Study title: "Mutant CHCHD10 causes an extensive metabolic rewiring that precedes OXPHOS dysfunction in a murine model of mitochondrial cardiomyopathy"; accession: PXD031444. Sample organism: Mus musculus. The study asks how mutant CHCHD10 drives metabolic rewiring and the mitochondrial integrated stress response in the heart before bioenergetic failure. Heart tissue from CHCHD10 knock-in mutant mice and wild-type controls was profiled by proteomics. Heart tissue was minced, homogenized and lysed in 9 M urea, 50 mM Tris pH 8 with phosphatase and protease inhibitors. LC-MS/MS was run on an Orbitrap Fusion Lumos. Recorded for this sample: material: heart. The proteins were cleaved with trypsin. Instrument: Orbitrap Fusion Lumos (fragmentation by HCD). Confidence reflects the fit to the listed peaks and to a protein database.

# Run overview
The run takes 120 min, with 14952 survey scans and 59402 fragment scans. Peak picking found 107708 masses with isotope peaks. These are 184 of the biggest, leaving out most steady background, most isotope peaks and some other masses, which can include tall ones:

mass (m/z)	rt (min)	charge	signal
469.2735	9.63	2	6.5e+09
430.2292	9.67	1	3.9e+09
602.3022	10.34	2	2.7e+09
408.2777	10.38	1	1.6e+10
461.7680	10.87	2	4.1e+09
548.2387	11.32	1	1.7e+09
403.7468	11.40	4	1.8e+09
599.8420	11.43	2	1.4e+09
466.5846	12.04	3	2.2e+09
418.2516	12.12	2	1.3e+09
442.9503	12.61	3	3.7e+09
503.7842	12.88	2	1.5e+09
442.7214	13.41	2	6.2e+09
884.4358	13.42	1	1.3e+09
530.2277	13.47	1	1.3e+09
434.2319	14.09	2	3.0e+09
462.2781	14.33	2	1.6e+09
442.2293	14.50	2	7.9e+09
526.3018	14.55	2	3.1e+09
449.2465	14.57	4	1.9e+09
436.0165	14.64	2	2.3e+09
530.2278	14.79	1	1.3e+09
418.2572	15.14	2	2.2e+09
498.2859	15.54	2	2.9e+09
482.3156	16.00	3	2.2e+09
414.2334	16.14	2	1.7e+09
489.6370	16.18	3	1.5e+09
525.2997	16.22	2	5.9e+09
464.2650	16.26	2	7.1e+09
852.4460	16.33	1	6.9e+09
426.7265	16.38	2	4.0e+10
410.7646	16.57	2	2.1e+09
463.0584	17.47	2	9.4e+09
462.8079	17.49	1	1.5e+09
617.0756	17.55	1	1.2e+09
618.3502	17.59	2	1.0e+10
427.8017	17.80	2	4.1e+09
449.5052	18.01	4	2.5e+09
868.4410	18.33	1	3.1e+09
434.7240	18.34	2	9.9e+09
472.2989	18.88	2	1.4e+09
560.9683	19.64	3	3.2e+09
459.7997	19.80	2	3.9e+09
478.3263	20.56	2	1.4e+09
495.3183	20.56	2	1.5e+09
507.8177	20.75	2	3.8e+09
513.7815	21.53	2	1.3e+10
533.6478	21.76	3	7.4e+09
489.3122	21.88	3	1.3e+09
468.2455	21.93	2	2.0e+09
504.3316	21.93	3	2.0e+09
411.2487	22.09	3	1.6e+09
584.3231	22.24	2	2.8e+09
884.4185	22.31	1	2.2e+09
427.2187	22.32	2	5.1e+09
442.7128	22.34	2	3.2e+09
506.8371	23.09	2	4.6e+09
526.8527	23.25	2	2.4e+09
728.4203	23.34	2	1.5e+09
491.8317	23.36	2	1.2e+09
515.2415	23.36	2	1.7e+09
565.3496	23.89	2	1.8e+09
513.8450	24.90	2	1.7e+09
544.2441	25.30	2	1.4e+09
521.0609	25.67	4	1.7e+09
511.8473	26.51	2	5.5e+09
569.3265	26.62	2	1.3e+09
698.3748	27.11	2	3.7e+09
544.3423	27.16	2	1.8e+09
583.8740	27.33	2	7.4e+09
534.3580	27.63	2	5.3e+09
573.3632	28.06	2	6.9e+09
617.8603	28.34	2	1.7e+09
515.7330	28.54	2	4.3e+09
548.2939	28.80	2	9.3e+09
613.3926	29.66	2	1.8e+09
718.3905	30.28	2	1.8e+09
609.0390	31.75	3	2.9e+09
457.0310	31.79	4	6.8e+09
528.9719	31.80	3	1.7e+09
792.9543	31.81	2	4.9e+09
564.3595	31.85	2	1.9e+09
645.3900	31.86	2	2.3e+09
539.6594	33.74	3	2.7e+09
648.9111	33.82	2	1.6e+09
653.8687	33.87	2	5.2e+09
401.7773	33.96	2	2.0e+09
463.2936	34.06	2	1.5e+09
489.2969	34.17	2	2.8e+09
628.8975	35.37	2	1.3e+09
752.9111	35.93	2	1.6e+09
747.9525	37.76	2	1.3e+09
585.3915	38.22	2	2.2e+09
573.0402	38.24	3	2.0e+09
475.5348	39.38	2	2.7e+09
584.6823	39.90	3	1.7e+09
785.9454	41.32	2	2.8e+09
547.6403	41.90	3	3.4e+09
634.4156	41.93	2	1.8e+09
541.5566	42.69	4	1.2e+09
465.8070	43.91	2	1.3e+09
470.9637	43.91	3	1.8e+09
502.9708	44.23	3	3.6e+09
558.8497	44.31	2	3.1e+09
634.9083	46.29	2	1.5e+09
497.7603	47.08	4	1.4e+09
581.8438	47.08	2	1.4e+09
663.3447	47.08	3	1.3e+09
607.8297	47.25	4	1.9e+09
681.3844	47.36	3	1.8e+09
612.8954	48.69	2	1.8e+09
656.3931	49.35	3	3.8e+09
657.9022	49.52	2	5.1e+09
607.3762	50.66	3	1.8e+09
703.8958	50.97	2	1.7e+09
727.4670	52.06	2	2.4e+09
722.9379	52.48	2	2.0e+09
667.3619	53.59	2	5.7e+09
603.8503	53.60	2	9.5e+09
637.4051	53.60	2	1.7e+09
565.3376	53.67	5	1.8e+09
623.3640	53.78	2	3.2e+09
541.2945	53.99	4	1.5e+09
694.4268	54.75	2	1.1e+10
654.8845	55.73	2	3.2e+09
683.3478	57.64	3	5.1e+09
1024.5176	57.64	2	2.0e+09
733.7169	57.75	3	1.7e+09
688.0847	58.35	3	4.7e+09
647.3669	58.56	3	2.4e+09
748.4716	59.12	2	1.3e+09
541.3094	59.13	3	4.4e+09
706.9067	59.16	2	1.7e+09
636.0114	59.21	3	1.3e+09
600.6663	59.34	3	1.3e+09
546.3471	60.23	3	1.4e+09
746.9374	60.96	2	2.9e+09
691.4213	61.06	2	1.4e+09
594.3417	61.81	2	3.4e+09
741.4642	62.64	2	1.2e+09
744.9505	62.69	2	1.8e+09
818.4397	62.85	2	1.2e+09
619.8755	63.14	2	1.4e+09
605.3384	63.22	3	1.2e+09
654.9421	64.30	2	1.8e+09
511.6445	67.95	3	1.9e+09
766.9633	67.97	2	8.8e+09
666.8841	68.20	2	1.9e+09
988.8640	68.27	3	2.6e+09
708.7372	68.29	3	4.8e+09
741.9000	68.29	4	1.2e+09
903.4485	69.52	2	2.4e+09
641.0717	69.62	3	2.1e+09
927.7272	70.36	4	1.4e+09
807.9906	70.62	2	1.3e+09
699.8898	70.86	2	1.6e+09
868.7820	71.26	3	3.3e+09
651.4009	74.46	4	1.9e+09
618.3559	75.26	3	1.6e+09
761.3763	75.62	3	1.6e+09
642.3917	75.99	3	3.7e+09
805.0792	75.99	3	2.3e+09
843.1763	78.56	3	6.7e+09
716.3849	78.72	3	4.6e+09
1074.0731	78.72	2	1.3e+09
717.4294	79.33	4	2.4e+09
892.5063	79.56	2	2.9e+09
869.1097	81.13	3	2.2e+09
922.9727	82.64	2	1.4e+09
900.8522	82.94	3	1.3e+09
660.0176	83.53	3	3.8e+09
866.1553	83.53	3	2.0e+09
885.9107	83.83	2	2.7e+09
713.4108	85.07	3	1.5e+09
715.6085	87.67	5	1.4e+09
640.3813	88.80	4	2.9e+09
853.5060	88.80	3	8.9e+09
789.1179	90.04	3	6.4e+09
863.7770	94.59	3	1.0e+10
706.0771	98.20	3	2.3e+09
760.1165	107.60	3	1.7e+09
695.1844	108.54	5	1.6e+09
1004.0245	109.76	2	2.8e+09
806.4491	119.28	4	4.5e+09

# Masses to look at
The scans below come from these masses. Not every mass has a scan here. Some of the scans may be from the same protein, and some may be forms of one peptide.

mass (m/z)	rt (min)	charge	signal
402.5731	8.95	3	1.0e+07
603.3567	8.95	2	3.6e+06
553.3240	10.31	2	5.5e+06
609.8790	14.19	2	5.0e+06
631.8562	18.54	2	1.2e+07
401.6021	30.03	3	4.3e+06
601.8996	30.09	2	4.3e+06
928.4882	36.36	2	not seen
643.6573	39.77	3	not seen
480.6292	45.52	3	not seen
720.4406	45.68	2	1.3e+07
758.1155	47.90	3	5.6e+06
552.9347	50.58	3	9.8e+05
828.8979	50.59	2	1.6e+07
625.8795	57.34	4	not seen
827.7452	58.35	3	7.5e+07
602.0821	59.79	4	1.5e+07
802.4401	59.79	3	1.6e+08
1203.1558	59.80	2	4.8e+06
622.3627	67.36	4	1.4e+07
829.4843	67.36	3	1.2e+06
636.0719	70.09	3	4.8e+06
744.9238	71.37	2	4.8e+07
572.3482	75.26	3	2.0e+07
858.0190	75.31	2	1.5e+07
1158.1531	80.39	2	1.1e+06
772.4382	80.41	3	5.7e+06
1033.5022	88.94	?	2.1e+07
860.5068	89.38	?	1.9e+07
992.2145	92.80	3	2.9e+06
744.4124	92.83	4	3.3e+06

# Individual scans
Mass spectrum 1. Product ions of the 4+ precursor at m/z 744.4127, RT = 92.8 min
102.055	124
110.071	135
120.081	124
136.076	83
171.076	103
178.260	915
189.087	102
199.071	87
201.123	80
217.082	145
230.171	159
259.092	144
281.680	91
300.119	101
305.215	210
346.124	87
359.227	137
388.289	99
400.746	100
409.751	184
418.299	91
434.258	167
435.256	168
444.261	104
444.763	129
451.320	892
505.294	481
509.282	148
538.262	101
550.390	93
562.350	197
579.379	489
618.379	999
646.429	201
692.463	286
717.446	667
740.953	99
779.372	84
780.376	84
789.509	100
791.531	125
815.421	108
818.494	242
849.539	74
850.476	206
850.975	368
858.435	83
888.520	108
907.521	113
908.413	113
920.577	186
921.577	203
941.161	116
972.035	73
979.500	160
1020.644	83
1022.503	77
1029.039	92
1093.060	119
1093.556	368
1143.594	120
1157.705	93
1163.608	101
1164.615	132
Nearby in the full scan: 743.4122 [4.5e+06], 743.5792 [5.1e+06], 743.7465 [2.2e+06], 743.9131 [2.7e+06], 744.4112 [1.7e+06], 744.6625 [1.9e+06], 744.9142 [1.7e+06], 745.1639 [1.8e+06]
Fragment matches: 451.320 y1 +K(+304.21); 579.379 y2 +Q; 692.463 y3 +L; 791.531 y4 +V; 920.577 y5 +E; 434.258 b1 +(+304.21)-E; 505.294 b2 +A; 618.379 b3 +I; 717.446 b4 +V; 818.494 b5 +T; 1163.608 b8 +SEE; 562.350 y2-NH3; 281.680 y2-NH3++; 171.076 int TS-H2O; 189.087 int TS; 199.071 int SE-H2O; 201.123 int VT; 217.082 int SE; 259.092 int EE; 346.124 int SEE; 102.055 Imm-E; 110.071 Imm-H; 305.215 intact tag; 921.577 y5 isotope; 1164.615 b8 isotope
Match: (+304.21)-EAIVTSEELGQDLEHVEVLQK(+304.21) - very strong

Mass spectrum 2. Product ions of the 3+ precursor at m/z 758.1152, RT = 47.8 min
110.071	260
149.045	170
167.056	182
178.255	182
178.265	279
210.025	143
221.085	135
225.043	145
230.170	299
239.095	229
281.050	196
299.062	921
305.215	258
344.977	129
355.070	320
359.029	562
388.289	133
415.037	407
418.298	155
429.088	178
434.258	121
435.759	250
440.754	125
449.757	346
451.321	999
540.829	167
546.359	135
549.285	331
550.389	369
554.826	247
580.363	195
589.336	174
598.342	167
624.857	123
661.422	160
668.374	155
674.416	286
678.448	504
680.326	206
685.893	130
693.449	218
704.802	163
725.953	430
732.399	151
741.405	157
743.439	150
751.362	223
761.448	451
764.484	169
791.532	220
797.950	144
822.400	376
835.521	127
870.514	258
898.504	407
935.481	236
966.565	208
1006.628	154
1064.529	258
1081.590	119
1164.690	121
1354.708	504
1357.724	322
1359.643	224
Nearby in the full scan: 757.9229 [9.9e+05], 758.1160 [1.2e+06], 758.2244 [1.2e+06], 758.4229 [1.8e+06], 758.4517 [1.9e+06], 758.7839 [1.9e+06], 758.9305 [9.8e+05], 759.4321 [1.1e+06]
Fragment matches: 451.321 y1 +K(+304.21); 550.389 y2 +V; 678.448 y3 +Q; 791.532 y4 +I; 1006.628 y6 +SQ; 1164.690 y8 +SA; 418.298 b1 +(+304.21)-L; 546.359 b2 +Q; 674.416 b3 +Q; 761.448 b4 +S; 898.504 b5 +H; 449.757 b5++; 554.826 b7++ +PL; 598.342 b8++ +S; 741.405 b11++ +ASQ; 797.950 b12++ +I; 661.422 y3-NH3; 743.439 b4-H2O; 440.754 b5-H2O++; 589.336 b8-H2O++; 624.857 b9-H2O++; 668.374 b10-H2O++; 732.399 b11-H2O++; 870.514 a5; 110.071 Imm-H; 305.215 intact tag
Match: (+304.21)-LQQSHPLSASQIQVK(+304.21) - very strong

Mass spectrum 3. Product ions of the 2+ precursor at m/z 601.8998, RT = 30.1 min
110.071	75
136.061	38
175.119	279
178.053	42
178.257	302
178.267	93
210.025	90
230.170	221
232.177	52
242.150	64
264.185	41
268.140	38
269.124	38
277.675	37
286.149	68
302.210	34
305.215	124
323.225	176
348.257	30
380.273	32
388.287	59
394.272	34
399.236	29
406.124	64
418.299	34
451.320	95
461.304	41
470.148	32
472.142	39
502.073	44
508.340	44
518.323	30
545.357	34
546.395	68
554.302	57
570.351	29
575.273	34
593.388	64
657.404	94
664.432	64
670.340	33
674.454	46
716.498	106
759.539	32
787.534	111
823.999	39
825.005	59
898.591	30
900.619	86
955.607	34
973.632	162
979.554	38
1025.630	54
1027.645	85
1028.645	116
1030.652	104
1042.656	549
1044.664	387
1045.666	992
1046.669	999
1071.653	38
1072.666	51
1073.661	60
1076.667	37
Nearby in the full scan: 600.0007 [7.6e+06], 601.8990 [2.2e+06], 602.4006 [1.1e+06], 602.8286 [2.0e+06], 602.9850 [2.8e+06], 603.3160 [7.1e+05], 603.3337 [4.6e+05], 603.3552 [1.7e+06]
Fragment matches: 175.119 y1 +R; 657.404 y6; 545.357 y7++ +K(+304.21); 546.395 b2 +LK(+304.21); 716.498 b4 +GL; 787.534 b5 +A; 394.272 b5++; 900.619 b6 +L; 286.149 y2-NH3; 399.236 y3-NH3; 759.539 a5; 593.388 precursor-NH3++; 305.215 intact tag
Match: LK(+304.21)GLALQR - strong

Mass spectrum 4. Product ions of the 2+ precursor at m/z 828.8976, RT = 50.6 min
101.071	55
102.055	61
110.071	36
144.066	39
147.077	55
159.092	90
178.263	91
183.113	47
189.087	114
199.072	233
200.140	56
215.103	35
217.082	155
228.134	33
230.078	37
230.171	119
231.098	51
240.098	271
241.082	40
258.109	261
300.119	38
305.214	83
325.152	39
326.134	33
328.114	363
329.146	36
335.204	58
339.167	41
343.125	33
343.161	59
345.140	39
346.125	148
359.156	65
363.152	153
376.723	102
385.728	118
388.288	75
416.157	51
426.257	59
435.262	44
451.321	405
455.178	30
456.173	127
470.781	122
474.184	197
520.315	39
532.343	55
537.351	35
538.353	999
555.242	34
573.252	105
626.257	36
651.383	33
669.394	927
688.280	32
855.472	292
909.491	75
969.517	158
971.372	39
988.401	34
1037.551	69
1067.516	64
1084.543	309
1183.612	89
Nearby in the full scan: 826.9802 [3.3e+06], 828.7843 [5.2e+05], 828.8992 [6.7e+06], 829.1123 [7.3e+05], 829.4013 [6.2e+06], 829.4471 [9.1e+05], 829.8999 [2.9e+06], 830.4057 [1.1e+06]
Fragment matches: 451.321 y1 +K(+304.21); 538.353 y2 +S; 669.394 y3 +M; 855.472 y4 +W; 969.517 y5 +N; 1084.543 y6 +D; 1183.612 y7 +V; 217.082 b2 +DT; 346.125 b3 +E; 474.184 b4 +Q; 573.252 b5 +V; 688.280 b6 +D; 988.401 b8 +NW; 651.383 y3-H2O; 1067.516 y6-NH3; 199.072 b2-H2O; 328.114 b3-H2O; 456.173 b4-H2O; 555.242 b5-H2O; 971.372 b8-NH3; 189.087 a2; 200.140 int QV-CO; 215.103 int VD; 228.134 int QV; 230.078 int DN; 231.098 int TE; 240.098 int EQ-H2O; 258.109 int EQ; 329.146 int VDN; 343.161 int QVD; 359.156 int TEQ; 416.157 int DNW; 101.071 Imm-Q; 102.055 Imm-E; 159.092 Imm-W; 305.214 intact tag
Match: DTEQVDNWMSK(+304.21) - very strong

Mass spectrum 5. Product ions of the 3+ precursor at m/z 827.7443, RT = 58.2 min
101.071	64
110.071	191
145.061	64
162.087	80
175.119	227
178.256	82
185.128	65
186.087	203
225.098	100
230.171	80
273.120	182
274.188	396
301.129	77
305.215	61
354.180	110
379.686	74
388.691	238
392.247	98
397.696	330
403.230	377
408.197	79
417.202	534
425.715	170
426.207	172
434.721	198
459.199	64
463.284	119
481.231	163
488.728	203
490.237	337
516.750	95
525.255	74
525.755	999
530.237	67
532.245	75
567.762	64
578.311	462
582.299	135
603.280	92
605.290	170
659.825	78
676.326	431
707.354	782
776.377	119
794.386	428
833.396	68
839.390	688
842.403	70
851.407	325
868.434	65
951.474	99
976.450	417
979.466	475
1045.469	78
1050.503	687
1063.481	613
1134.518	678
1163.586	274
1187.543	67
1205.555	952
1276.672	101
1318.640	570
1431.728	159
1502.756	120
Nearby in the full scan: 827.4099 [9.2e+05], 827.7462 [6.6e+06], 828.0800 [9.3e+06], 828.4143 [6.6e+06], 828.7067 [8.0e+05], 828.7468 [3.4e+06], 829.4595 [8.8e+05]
Fragment matches: 175.119 y1 +R; 274.188 y2 +V; 403.230 y3 +E; 605.290 y5 +SD; 676.326 y6 +A; 839.390 y7 +Y; 976.450 y8 +H; 488.728 y8++; 1063.481 y9 +S; 532.245 y9++; 1134.518 y10 +A; 567.762 y10++; 1205.555 y11 +A; 603.280 y11++; 1318.640 y12 +L; 659.825 y12++; 1431.728 y13 +L; 1502.756 y14 +A; 392.247 b1 +(+304.21)-S; 463.284 b2 +A; 578.311 b3 +D; 707.354 b4 +E; 794.386 b5 +S; 851.407 b6 +G; 979.466 b7 +Q; 1050.503 b8 +A; 1163.586 b9 +L; 1276.672 b10 +L; 1045.469 y9-H2O; 1187.543 y11-H2O; 776.377 b5-H2O; 833.396 b6-H2O; 951.474 a7; 145.061 int SG; 185.128 int AL; 186.087 int GQ; 225.098 int SH; 273.120 int SGQ; 301.129 int HY; 459.199 int ASHY; 101.071 Imm-Q; 110.071 Imm-H; 305.215 intact tag
Match: (+304.21)-SADESGQALLAASHYASDEVR - very strong

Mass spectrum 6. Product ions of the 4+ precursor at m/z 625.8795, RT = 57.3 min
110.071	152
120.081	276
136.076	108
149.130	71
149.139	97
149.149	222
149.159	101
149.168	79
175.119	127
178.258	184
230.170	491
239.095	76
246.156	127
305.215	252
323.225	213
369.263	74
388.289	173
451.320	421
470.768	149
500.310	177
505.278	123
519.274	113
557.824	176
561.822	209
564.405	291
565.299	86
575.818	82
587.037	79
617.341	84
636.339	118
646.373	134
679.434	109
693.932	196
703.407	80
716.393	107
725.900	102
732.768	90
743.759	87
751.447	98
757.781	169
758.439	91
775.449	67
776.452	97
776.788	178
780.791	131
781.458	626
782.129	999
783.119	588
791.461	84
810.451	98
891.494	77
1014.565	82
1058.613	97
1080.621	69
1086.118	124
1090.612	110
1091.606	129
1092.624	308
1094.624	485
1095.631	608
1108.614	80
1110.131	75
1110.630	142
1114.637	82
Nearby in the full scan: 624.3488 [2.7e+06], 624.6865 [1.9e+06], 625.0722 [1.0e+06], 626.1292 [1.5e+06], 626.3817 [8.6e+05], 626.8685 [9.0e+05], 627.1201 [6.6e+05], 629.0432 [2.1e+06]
Fragment matches: 451.320 y1 +K(+304.21); 564.405 y2 +L; 679.434 y3 +D; 693.932 y6++ +FQK(+304.21); 751.447 y7++ +D; 369.263 b1++ +(+304.21)-K(+304.21); 500.310 b3++ +FD; 1114.637 b4 +D; 557.824 b4++; 646.373 b8+++; 120.081 Imm-F; 305.215 intact tag
Match: (+304.21)-K(+304.21)FDDFQK(+304.21)DLK(+304.21) - very strong

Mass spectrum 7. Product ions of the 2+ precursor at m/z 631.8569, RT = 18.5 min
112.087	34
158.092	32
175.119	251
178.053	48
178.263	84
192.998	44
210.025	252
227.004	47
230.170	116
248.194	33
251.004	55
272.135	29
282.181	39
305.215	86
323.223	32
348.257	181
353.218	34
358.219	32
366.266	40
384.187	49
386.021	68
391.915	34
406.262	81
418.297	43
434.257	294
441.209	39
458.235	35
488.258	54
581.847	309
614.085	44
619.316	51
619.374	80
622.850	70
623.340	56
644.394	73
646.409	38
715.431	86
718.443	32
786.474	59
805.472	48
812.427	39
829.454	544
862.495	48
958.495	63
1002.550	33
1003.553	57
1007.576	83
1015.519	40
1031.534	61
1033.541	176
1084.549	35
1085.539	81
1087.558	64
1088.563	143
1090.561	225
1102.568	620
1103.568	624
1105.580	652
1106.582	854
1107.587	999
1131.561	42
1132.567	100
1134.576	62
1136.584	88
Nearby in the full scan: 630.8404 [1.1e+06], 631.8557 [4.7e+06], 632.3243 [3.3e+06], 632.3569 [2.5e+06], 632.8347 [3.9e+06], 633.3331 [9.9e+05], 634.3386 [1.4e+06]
Fragment matches: 175.119 y1 +R; 619.316 y6; 829.454 y8 +PI; 434.257 b1 +(+304.21)-E; 644.394 b3 +PI; 715.431 b4 +A; 786.474 b5 +A; 158.092 y1-NH3; 272.135 y2-NH3; 812.427 y8-NH3; 406.262 a1; 622.850 precursor-H2O++; 623.340 precursor-NH3++; 112.087 Imm-R-NH3; 305.215 intact tag
Match: (+304.21)-EPIAASTNR - very strong

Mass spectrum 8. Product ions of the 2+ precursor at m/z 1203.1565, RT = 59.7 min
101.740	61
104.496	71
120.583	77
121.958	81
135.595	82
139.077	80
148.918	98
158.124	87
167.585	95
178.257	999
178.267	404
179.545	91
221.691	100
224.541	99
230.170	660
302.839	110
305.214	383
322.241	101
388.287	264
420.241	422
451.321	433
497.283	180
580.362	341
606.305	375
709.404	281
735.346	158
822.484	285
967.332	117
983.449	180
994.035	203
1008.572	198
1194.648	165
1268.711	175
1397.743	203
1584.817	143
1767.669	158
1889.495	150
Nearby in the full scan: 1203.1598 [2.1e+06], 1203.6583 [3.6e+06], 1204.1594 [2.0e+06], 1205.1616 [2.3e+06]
Fragment matches: 451.321 y1 +K(+304.21); 580.362 y2 +E; 709.404 y3 +E; 822.484 y4 +I; 1008.572 y5 +W; 420.241 b1 +(+304.21)-D; 606.305 b3 +AD; 735.346 b4 +E; 1268.711 b6 +TK(+304.21); 1397.743 b7 +E; 1194.648 precursor-NH3++; 305.214 intact tag
Match: (+304.21)-DADETK(+304.21)EWIEEK(+304.21) - very strong

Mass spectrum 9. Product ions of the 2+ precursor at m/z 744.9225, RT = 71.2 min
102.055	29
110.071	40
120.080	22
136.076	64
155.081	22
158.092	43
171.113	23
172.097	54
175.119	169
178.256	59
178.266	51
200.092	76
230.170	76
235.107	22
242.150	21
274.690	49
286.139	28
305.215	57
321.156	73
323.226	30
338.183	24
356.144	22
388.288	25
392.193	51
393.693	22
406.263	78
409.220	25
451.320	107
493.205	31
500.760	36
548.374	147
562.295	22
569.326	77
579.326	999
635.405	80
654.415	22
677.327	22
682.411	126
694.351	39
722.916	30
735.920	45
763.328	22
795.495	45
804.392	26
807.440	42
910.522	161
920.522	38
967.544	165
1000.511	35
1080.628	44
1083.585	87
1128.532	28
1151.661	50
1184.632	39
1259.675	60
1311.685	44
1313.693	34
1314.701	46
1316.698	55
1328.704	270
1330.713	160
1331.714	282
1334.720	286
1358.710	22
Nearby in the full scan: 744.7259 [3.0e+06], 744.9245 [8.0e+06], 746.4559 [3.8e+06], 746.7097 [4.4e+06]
Fragment matches: 175.119 y1 +R; 338.183 y2 +Y; 409.220 y3 +A; 579.326 y5 +GI; 694.351 y6 +D; 807.440 y7 +L; 920.522 y8 +L; 1083.585 y9 +Y; 406.263 b1 +(+304.21)-T; 569.326 b2 +Y; 682.411 b3 +L; 795.495 b4 +L; 910.522 b5 +D; 967.544 b6 +G; 1080.628 b7 +I; 1151.661 b8 +A; 158.092 y1-NH3; 321.156 y2-NH3; 392.193 y3-NH3; 562.295 y5-NH3; 677.327 y6-NH3; 654.415 a3; 735.920 precursor-H2O++; 171.113 int GI; 235.107 int AY; 242.150 int GIA; 286.139 int LDG; 136.076 Imm-Y; 305.215 intact tag
Match: (+304.21)-TYLLDGIAYR - very strong

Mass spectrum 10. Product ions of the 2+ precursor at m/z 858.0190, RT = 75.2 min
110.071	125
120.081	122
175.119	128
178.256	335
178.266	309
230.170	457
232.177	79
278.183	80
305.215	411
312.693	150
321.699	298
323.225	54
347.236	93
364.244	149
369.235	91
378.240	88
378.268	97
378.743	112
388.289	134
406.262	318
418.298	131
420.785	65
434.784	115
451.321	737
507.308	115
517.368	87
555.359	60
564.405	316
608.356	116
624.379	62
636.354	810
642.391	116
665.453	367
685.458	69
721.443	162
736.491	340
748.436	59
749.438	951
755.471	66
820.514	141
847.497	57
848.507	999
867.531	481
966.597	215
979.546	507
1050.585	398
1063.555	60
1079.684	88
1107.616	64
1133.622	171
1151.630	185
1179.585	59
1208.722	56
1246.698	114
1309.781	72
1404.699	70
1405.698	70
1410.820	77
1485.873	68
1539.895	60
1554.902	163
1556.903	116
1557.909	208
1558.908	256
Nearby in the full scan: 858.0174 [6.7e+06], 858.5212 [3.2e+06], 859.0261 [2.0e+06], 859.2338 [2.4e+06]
Fragment matches: 451.321 y1 +K(+304.21); 564.405 y2 +L; 665.453 y3 +T; 736.491 y4 +A; 867.531 y5 +M; 966.597 y6 +V; 1079.684 y7 +L; 1208.722 y8 +E; 1309.781 y9 +T; 406.262 b1 +(+304.21)-T; 507.308 b2 +T; 636.354 b3 +E; 749.438 b4 +L; 848.507 b5 +V; 979.546 b6 +M; 1050.585 b7 +A; 1151.630 b8 +T; 1133.622 b8-H2O; 1246.698 b9-H2O; 378.268 a1; 608.356 a3; 721.443 a4; 820.514 a5; 305.215 intact tag
Match: (+304.21)-TTELVMATLK(+304.21) - very strong

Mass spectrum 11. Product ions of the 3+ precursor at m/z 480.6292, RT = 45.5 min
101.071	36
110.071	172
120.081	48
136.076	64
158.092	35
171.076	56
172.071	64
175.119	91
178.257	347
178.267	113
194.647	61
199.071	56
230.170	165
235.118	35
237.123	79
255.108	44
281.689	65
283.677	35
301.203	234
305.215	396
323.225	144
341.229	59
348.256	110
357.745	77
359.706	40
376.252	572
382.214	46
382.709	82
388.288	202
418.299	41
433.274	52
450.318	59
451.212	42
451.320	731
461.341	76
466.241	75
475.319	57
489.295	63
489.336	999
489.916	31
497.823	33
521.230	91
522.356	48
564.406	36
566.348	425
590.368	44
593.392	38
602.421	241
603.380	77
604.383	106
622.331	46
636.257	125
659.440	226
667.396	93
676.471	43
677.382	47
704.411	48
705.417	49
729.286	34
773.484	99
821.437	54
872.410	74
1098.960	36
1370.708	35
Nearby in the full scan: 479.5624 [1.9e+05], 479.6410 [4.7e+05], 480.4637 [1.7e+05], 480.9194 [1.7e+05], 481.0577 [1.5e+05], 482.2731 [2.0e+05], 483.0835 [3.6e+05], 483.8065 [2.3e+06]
Fragment matches: 451.320 y1 +K(+304.21); 566.348 y2 +D; 283.677 y2++; 667.396 y3 +T; 376.252 b1 +(+304.21)-A; 489.336 b2 +L; 602.421 b3 +L; 659.440 b4 +G; 773.484 b5 +N; 382.214 y4-H2O++; 382.709 y4-NH3++; 821.437 y5-NH3; 348.256 a1; 461.341 a2; 172.071 int GN; 305.215 intact tag
Match: (+304.21)-ALLGNTDK(+304.21) - very strong

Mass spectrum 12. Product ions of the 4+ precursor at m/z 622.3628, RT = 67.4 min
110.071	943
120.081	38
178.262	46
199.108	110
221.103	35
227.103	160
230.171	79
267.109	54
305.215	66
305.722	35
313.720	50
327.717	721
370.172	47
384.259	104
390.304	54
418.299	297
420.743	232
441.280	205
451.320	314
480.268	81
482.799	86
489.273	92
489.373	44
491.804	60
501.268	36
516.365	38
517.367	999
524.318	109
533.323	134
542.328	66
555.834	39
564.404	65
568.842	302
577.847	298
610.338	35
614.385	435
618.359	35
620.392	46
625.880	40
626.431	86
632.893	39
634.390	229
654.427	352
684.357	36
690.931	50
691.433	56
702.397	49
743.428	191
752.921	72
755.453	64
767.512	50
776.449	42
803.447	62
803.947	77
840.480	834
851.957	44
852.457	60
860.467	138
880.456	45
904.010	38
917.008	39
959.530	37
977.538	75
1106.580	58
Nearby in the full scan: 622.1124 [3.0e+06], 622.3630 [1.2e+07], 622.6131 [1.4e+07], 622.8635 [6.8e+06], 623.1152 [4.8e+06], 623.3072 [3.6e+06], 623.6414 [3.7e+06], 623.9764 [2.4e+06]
Fragment matches: 451.320 y1 +K(+304.21); 614.385 y2 +Y; 743.428 y3 +E; 840.480 y4 +P; 420.743 y4++; 977.538 y5 +H; 489.273 y5++; 1106.580 y6 +E; 610.338 y7++ +L; 702.397 y9++ +AL; 752.921 y10++ +T; 803.447 y11++ +T; 860.467 y12++ +N; 917.008 y13++ +I; 418.299 b1 +(+304.21)-L; 517.367 b2 +V; 654.427 b3 +H; 327.717 b3++; 767.512 b4 +I; 384.259 b4++; 441.280 b5++ +N; 491.804 b6++ +T; 542.328 b7++ +T; 577.847 b8++ +A; 634.390 b9++ +L; 690.931 b10++ +L; 755.453 b11++ +E; 959.530 y5-H2O; 480.268 y5-H2O++; 851.957 y12-NH3++; 482.799 b6-H2O++; 533.323 b7-H2O++; 568.842 b8-H2O++; 625.880 b9-NH3++; 390.304 a1; 489.373 a2; 626.431 a3; 199.108 int PE-CO; 227.103 int PE; 267.109 int EH; 110.071 Imm-H; 305.215 intact tag; 691.433 b10++ isotope; 803.947 y11++ isotope; 852.457 y12-NH3++ isotope
Match: (+304.21)-LVHINTTALLEHPEYK(+304.21) - very strong

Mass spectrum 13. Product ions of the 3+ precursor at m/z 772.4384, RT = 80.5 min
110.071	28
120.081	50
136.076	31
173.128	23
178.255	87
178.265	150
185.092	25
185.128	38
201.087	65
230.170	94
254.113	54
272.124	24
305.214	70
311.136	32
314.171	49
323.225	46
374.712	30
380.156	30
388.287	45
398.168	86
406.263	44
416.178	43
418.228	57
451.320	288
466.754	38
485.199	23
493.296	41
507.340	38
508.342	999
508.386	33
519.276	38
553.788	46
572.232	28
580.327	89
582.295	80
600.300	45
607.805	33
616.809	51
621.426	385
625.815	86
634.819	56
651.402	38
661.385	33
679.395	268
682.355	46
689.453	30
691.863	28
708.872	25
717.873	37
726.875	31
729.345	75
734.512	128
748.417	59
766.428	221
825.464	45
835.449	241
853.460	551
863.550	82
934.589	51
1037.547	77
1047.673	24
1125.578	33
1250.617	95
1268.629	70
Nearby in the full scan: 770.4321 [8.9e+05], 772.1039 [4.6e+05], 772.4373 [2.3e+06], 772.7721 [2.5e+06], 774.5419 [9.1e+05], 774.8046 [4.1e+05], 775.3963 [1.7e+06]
Fragment matches: 451.320 y1 +K(+304.21); 508.342 y2 +G; 621.426 y3 +L; 734.512 y4 +L; 863.550 y5 +E; 934.589 y6 +A; 1047.673 y7 +L; 406.263 b1 +(+304.21)-T; 493.296 b2 +S; 580.327 b3 +S; 679.395 b4 +V; 766.428 b5 +S; 853.460 b6 +S; 1037.547 b8 +PS; 1268.629 b11 +SGS; 661.385 b4-H2O; 748.417 b5-H2O; 835.449 b6-H2O; 1250.617 b11-H2O; 651.402 a4; 825.464 a6; 185.092 int SP; 185.128 int LA; 201.087 int AE; 254.113 int SSP-H2O; 272.124 int SSP; 314.171 int LAE; 416.178 int PSSGS; 305.214 intact tag
Match: (+304.21)-TSSVSSPSSGSLAELLGK(+304.21) - very strong

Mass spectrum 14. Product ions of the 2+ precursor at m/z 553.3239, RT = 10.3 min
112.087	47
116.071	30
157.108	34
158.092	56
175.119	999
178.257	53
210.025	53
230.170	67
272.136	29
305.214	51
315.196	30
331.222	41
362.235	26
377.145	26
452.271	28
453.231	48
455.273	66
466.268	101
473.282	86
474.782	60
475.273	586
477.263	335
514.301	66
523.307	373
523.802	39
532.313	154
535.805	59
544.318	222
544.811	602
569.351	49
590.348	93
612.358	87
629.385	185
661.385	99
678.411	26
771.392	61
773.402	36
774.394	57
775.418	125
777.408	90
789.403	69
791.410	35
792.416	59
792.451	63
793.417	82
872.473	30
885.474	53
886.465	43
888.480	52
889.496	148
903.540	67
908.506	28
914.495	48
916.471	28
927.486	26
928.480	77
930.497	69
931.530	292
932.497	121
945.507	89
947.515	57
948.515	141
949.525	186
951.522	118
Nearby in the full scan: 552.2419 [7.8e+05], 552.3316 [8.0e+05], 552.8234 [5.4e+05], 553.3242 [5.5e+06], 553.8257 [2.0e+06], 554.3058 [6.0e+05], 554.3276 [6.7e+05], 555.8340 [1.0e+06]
Fragment matches: 175.119 y1 +R; 331.222 y2 +R; 629.385 y5 +IAN; 315.196 y5++; 362.235 b1 +(+304.21)-G; 477.263 b2 +D; 590.348 b3 +I; 661.385 b4 +A; 931.530 b6 +NR; 466.268 b6++; 157.108 y1-H2O; 158.092 y1-NH3; 612.358 y5-NH3; 914.495 b6-NH3; 544.318 precursor-H2O++; 544.811 precursor-NH3++; 455.273 int IANR; 112.087 Imm-R-NH3; 305.214 intact tag
Match: (+304.21)-GDIANRR - very strong

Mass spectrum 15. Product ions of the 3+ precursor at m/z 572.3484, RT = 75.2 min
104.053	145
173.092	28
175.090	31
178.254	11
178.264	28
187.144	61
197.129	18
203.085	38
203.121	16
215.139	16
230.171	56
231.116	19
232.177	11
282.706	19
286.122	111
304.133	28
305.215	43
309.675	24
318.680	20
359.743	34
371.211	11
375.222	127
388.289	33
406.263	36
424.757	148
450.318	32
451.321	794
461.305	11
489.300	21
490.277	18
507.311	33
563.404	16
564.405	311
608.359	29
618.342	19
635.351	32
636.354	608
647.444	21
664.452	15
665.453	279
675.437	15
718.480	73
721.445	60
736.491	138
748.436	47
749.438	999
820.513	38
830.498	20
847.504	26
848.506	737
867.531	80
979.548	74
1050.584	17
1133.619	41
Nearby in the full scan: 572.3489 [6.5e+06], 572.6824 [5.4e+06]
The same neutral mass as scan 10, at another charge and at about the same time. Recurring here: scan 10's b5, b6, b7, y1, y2, y3, y4 and y5.
Fragment matches: 451.321 y1 +K(+304.21); 564.405 y2 +L; 282.706 y2++; 665.453 y3 +T; 736.491 y4 +A; 867.531 y5 +M; 406.263 b1 +(+304.21)-T; 507.311 b2 +T; 636.354 b3 +E; 749.438 b4 +L; 848.506 b5 +V; 979.548 b6 +M; 1050.584 b7 +A; 647.444 y3-H2O; 718.480 y4-H2O; 359.743 y4-H2O++; 489.300 b2-H2O; 618.342 b3-H2O; 830.498 b5-H2O; 1133.619 b8-H2O; 608.359 a3; 721.445 a4; 820.513 a5; 173.092 int AT; 175.090 int MA-CO; 187.144 int TL-CO; 197.129 int TL-H2O; 203.085 int MA; 203.121 int VM-CO; 215.139 int TL; 231.116 int VM; 286.122 int MAT-H2O; 304.133 int MAT; 104.053 Imm-M; 305.215 intact tag
Match: (+304.21)-TTELVMATLK(+304.21) - very strong

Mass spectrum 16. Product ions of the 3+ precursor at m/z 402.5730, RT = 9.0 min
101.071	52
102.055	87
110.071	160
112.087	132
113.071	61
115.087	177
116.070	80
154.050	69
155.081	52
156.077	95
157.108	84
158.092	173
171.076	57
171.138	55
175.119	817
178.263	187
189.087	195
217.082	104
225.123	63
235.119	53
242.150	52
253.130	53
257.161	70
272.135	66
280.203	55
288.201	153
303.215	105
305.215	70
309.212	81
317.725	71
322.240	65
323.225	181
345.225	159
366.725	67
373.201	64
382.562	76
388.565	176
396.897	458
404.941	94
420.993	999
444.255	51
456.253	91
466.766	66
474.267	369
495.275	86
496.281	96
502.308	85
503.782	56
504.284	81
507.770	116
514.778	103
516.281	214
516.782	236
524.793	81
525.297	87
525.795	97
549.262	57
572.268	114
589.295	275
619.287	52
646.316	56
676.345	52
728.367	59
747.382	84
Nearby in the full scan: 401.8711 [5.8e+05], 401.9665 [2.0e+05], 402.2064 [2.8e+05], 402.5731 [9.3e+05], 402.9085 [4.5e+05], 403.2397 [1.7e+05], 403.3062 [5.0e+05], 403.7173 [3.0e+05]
Fragment matches: 175.119 y1 +R; 345.225 y3 +AV; 474.267 y4 +E; 589.295 y5 +D; 373.201 y6++ +R; 309.212 b2++ +(+304.21)-RR; 366.725 b3++ +D; 466.766 b5++ +EA; 157.108 y1-H2O; 158.092 y1-NH3; 257.161 y2-NH3; 456.253 y4-H2O; 572.268 y5-NH3; 728.367 y6-NH3; 396.897 precursor-NH3+++; 102.055 Imm-E; 112.087 Imm-R-NH3; 305.215 intact tag
Match: (+304.21)-RRDEAVR - very strong

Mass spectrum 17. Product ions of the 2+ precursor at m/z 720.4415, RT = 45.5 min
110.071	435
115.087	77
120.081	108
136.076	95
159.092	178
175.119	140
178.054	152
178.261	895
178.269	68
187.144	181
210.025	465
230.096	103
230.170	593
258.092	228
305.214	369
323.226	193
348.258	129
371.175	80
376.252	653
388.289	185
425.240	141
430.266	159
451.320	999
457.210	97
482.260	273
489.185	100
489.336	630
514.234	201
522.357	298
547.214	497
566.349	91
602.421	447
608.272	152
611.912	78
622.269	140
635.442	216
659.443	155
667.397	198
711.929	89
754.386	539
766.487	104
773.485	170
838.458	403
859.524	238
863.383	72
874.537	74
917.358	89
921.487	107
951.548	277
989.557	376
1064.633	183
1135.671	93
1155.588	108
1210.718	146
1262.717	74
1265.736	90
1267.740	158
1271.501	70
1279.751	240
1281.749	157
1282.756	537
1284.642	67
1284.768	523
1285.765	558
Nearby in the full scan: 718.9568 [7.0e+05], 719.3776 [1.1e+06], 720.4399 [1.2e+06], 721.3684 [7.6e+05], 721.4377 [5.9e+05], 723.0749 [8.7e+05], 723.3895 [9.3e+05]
The same neutral mass as scan 11, in a different charge state and at about the same time. Recurring here: that scan's b1, b2, b3, b4, b5, y1, y2 and y3.
Fragment matches: 451.320 y1 +K(+304.21); 566.349 y2 +D; 667.397 y3 +T; 838.458 y5 +GN; 951.548 y6 +L; 1064.633 y7 +L; 376.252 b1 +(+304.21)-A; 489.336 b2 +L; 602.421 b3 +L; 659.443 b4 +G; 773.485 b5 +N; 874.537 b6 +T; 989.557 b7 +D; 348.258 a1; 711.929 precursor-NH3++; 305.214 intact tag
Match: (+304.21)-ALLGNTDK(+304.21) - very strong

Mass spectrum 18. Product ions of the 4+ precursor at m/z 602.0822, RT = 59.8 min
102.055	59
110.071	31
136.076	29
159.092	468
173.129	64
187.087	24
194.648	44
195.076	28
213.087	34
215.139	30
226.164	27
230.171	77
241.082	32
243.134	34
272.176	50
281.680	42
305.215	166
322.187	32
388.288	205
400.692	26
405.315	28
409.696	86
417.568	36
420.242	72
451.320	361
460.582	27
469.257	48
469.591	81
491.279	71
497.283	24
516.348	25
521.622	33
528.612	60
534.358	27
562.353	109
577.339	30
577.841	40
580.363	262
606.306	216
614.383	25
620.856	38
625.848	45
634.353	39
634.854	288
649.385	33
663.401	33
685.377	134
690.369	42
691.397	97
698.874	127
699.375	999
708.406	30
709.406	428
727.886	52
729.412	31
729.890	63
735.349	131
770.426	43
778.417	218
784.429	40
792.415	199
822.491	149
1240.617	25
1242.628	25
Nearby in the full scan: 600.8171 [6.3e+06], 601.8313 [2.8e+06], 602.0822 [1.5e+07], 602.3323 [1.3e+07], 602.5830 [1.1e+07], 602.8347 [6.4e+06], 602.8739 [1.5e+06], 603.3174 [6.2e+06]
The same neutral mass as scan 8, in a different charge state and at about the same time. Recurring here: that scan's b1, b3, b4, y1, y2, y3 and y4.
Fragment matches: 451.320 y1 +K(+304.21); 226.164 y1++; 580.363 y2 +E; 709.406 y3 +E; 822.491 y4 +I; 420.242 b1 +(+304.21)-D; 491.279 b2 +A; 606.306 b3 +D; 735.349 b4 +E; 634.854 b6++ +TK(+304.21); 699.375 b7++ +E; 792.415 b8++ +W; 562.353 y2-H2O; 281.680 y2-H2O++; 691.397 y3-H2O; 625.848 b6-H2O++; 690.369 b7-H2O++; 215.139 int IE-CO; 243.134 int IE; 516.348 int TK(+304.21)-H2O; 534.358 int TK(+304.21); 663.401 int ETK(+304.21); 102.055 Imm-E; 159.092 Imm-W; 305.215 intact tag
Match: (+304.21)-DADETK(+304.21)EWIEEK(+304.21) - very strong

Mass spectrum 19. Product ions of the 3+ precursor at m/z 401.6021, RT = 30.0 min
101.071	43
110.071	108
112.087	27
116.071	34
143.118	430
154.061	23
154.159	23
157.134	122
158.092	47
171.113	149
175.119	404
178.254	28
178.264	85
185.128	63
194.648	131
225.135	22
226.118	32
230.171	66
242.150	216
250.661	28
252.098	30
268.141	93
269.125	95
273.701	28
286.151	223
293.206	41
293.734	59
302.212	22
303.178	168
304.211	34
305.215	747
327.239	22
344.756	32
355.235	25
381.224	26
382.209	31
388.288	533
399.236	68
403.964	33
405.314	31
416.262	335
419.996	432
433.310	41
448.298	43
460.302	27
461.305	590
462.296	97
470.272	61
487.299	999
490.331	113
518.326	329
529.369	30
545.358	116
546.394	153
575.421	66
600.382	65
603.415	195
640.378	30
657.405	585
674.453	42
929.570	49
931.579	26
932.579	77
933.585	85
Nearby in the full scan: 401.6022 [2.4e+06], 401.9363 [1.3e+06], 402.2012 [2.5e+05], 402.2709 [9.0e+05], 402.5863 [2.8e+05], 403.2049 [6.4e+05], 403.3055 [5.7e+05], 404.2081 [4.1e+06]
The same neutral mass as scan 3, in a different charge state and at about the same time. Shared peaks include that scan's b2, y1, y6 and y7++.
Fragment matches: 175.119 y1 +R; 303.178 y2 +Q; 416.262 y3 +L; 487.299 y4 +A; 600.382 y5 +L; 657.405 y6 +G; 545.358 y7++ +K(+304.21); 546.394 b2 +LK(+304.21); 273.701 b2++; 603.415 b3 +G; 302.212 b3++; 158.092 y1-NH3; 286.151 y2-NH3; 399.236 y3-NH3; 470.272 y4-NH3; 640.378 y6-NH3; 529.369 b2-NH3; 293.206 b3-H2O++; 575.421 a3; 143.118 int GL-CO; 157.134 int LA-CO; 171.113 int GL; 185.128 int LA; 242.150 int LQ; 355.235 int GLAL; 490.331 int K(+304.21)G; 674.453 int K(+304.21)GLA; 101.071 Imm-Q; 112.087 Imm-R-NH3; 305.215 intact tag
Match: LK(+304.21)GLALQR - very strong

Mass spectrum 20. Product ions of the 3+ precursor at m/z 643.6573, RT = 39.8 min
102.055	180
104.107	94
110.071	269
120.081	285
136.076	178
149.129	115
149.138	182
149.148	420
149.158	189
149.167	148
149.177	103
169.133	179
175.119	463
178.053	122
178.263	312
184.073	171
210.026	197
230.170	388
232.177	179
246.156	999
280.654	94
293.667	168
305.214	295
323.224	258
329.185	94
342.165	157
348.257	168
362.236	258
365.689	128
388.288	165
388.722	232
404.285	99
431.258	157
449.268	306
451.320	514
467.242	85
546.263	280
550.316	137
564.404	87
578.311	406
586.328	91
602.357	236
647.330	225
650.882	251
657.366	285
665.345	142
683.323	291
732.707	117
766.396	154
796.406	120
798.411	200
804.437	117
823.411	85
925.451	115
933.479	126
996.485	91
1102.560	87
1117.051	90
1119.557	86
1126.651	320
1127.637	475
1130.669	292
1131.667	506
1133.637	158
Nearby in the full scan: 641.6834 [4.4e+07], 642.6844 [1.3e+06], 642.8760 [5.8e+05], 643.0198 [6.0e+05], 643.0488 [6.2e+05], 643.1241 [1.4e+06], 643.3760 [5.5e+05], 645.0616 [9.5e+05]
Fragment matches: 175.119 y1 +R; 546.263 y5; 683.323 y6 +H; 342.165 y6++; 796.406 y7 +L; 925.451 y8 +E; 996.485 y9 +A; 586.328 b2 +(+304.21)-H(+15.99)Q; 293.667 b2++; 657.366 b3 +A; 329.185 b3++; 804.437 b4 +F; 933.479 b5 +E; 467.242 b5++; 102.055 Imm-E; 110.071 Imm-H; 120.081 Imm-F; 305.214 intact tag
Match: (+304.21)-H(+15.99)QAFEAELHANADR - moderate

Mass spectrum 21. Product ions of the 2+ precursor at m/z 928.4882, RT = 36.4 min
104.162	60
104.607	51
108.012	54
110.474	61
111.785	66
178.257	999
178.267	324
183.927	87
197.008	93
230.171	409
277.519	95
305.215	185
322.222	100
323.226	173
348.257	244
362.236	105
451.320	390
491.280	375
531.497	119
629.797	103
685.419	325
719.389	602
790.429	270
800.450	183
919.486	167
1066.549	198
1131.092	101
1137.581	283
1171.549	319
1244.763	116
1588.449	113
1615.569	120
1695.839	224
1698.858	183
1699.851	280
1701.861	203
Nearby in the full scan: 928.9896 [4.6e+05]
Fragment matches: 451.320 y1 +K(+304.21); 685.419 y3 +SF; 800.450 y4 +D; 1066.549 y6 +HE; 1137.581 y7 +A; 362.236 b1 +(+304.21)-G; 491.280 b2 +E; 719.389 b4 +ID; 790.429 b5 +A; 1171.549 b8 +HED; 629.797 b9++ +S; 919.486 precursor-H2O++; 305.215 intact tag
Match: (+304.21)-GEIDAHEDSFK(+304.21) - very strong

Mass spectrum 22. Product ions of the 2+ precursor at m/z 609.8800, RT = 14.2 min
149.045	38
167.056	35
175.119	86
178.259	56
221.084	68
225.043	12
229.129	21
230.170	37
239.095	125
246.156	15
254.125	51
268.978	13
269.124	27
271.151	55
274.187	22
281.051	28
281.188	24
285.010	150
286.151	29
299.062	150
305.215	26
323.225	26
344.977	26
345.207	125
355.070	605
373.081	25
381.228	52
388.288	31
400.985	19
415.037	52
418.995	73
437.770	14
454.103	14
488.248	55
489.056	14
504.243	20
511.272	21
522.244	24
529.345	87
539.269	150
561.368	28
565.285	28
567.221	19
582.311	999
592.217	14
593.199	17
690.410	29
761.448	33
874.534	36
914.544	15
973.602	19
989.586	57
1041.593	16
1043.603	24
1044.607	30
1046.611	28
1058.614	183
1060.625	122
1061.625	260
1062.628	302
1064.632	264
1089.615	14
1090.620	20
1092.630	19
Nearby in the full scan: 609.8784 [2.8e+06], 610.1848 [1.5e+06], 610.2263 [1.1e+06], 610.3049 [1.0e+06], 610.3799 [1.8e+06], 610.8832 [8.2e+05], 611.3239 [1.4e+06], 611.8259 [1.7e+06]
Fragment matches: 175.119 y1 +R; 246.156 y2 +A; 529.345 y5 +ALV; 561.368 b2 +K(+304.21)Q; 690.410 b3 +E; 761.448 b4 +A; 381.228 b4++; 874.534 b5 +L; 437.770 b5++; 973.602 b6 +V; 229.129 y2-NH3; 305.215 intact tag
Match: K(+304.21)QEALVAR - moderate; else (+304.21)-KQEALVAR - very weak
Localization is not certain.

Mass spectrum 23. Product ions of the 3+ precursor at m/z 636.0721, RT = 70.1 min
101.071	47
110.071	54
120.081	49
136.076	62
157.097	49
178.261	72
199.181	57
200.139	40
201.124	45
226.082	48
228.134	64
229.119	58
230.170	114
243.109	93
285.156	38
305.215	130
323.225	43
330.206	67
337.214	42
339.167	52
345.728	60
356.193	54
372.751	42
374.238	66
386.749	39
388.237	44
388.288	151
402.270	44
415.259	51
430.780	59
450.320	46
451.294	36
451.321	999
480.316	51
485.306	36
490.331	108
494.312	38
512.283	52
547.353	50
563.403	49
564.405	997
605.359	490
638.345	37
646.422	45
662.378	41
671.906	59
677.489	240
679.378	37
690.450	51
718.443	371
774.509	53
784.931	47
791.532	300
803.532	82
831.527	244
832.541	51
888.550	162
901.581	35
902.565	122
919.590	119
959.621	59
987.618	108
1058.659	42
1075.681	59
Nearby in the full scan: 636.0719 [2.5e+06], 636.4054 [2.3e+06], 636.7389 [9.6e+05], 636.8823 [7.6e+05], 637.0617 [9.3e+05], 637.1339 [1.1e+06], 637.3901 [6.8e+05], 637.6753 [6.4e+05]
Fragment matches: 451.321 y1 +K(+304.21); 564.405 y2 +L; 677.489 y3 +L; 791.532 y4 +N; 919.590 y5 +Q; 1075.681 y7 +GV; 490.331 b2 +GK(+304.21); 605.359 b3 +D; 718.443 b4 +L; 831.527 b5 +I; 888.550 b6 +G; 987.618 b7 +V; 494.312 b7++; 671.906 b10++ +QNL; 774.509 y4-NH3; 902.565 y5-NH3; 1058.659 y7-NH3; 485.306 b7-H2O++; 690.450 a4; 803.532 a5; 959.621 a7; 157.097 int GV; 200.139 int VQ-CO; 201.124 int DL-CO; 228.134 int VQ; 229.119 int DL; 243.109 int QN; 285.156 int GVQ; 356.193 int QNL; 101.071 Imm-Q; 305.215 intact tag
Match: GK(+304.21)DLIGVQNLLK(+304.21) - very strong

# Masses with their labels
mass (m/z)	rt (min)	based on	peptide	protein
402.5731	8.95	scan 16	(+304.21)-RRDEAVR	Uqcc3
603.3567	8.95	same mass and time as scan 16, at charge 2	(+304.21)-RRDEAVR	Uqcc3
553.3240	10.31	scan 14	(+304.21)-GDIANRR	Sptan1
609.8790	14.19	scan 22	K(+304.21)QEALVAR (uncertain)	Sptan1, if the peptide is right
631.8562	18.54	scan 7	(+304.21)-EPIAASTNR	Sptan1
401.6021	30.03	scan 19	LK(+304.21)GLALQR	Sptan1
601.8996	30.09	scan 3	LK(+304.21)GLALQR	Sptan1
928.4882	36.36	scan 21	(+304.21)-GEIDAHEDSFK(+304.21)	Sptan1
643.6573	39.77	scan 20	(+304.21)-H(+15.99)QAFEAELHANADR (uncertain)	Sptan1, if the peptide is right
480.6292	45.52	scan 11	(+304.21)-ALLGNTDK(+304.21)	Tbrg4
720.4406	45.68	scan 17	(+304.21)-ALLGNTDK(+304.21)	Tbrg4
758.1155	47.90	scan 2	(+304.21)-LQQSHPLSASQIQVK(+304.21)	Sptan1
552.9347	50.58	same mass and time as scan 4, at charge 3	DTEQVDNWMSK(+304.21)	Sptan1
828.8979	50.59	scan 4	DTEQVDNWMSK(+304.21)	Sptan1
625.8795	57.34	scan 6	(+304.21)-K(+304.21)FDDFQK(+304.21)DLK(+304.21)	Sptan1
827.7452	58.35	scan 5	(+304.21)-SADESGQALLAASHYASDEVR	Sptan1
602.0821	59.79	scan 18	(+304.21)-DADETK(+304.21)EWIEEK(+304.21)	Sptan1
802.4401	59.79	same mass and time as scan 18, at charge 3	(+304.21)-DADETK(+304.21)EWIEEK(+304.21)	Sptan1
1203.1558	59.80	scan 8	(+304.21)-DADETK(+304.21)EWIEEK(+304.21)	Sptan1
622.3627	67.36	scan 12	(+304.21)-LVHINTTALLEHPEYK(+304.21)	Tbrg4
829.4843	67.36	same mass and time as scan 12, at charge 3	(+304.21)-LVHINTTALLEHPEYK(+304.21)	Tbrg4
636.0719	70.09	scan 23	GK(+304.21)DLIGVQNLLK(+304.21)	Sptan1
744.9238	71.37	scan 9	(+304.21)-TYLLDGIAYR	a variant or close relative of Sptan1
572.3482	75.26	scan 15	(+304.21)-TTELVMATLK(+304.21)	Uqcc3
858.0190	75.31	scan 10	(+304.21)-TTELVMATLK(+304.21)	Uqcc3
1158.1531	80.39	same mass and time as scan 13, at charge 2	(+304.21)-TSSVSSPSSGSLAELLGK(+304.21)	Tbrg4
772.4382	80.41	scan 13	(+304.21)-TSSVSSPSSGSLAELLGK(+304.21)	Tbrg4
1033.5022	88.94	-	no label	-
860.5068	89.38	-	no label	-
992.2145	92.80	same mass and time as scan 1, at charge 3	(+304.21)-EAIVTSEELGQDLEHVEVLQK(+304.21)	Sptan1
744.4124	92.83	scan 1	(+304.21)-EAIVTSEELGQDLEHVEVLQK(+304.21)	Sptan1

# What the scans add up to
- Scans 1, 2, 3, 4, 5, 6, 7, 8, 9, 14, 18, 19, 21 and 23: 12 peptides of Spectrin alpha chain, non-erythrocytic 1 (Sptan1, P16546) or of its close relatives. Scans 20 and 22 may belong here too.
- Scans 10, 15 and 16: 2 peptides of Ubiquinol-cytochrome-c reductase complex assembly factor 3 (Uqcc3, Q8K2T4). These scans cover residues 49-65 of its 89 residues.
- Scans 11, 12, 13 and 17: 3 peptides of FAST kinase domain-containing protein 4 (Tbrg4, Q91YM4). These scans cover residues 40-57, 453-468 and 501-508 of its 630 residues.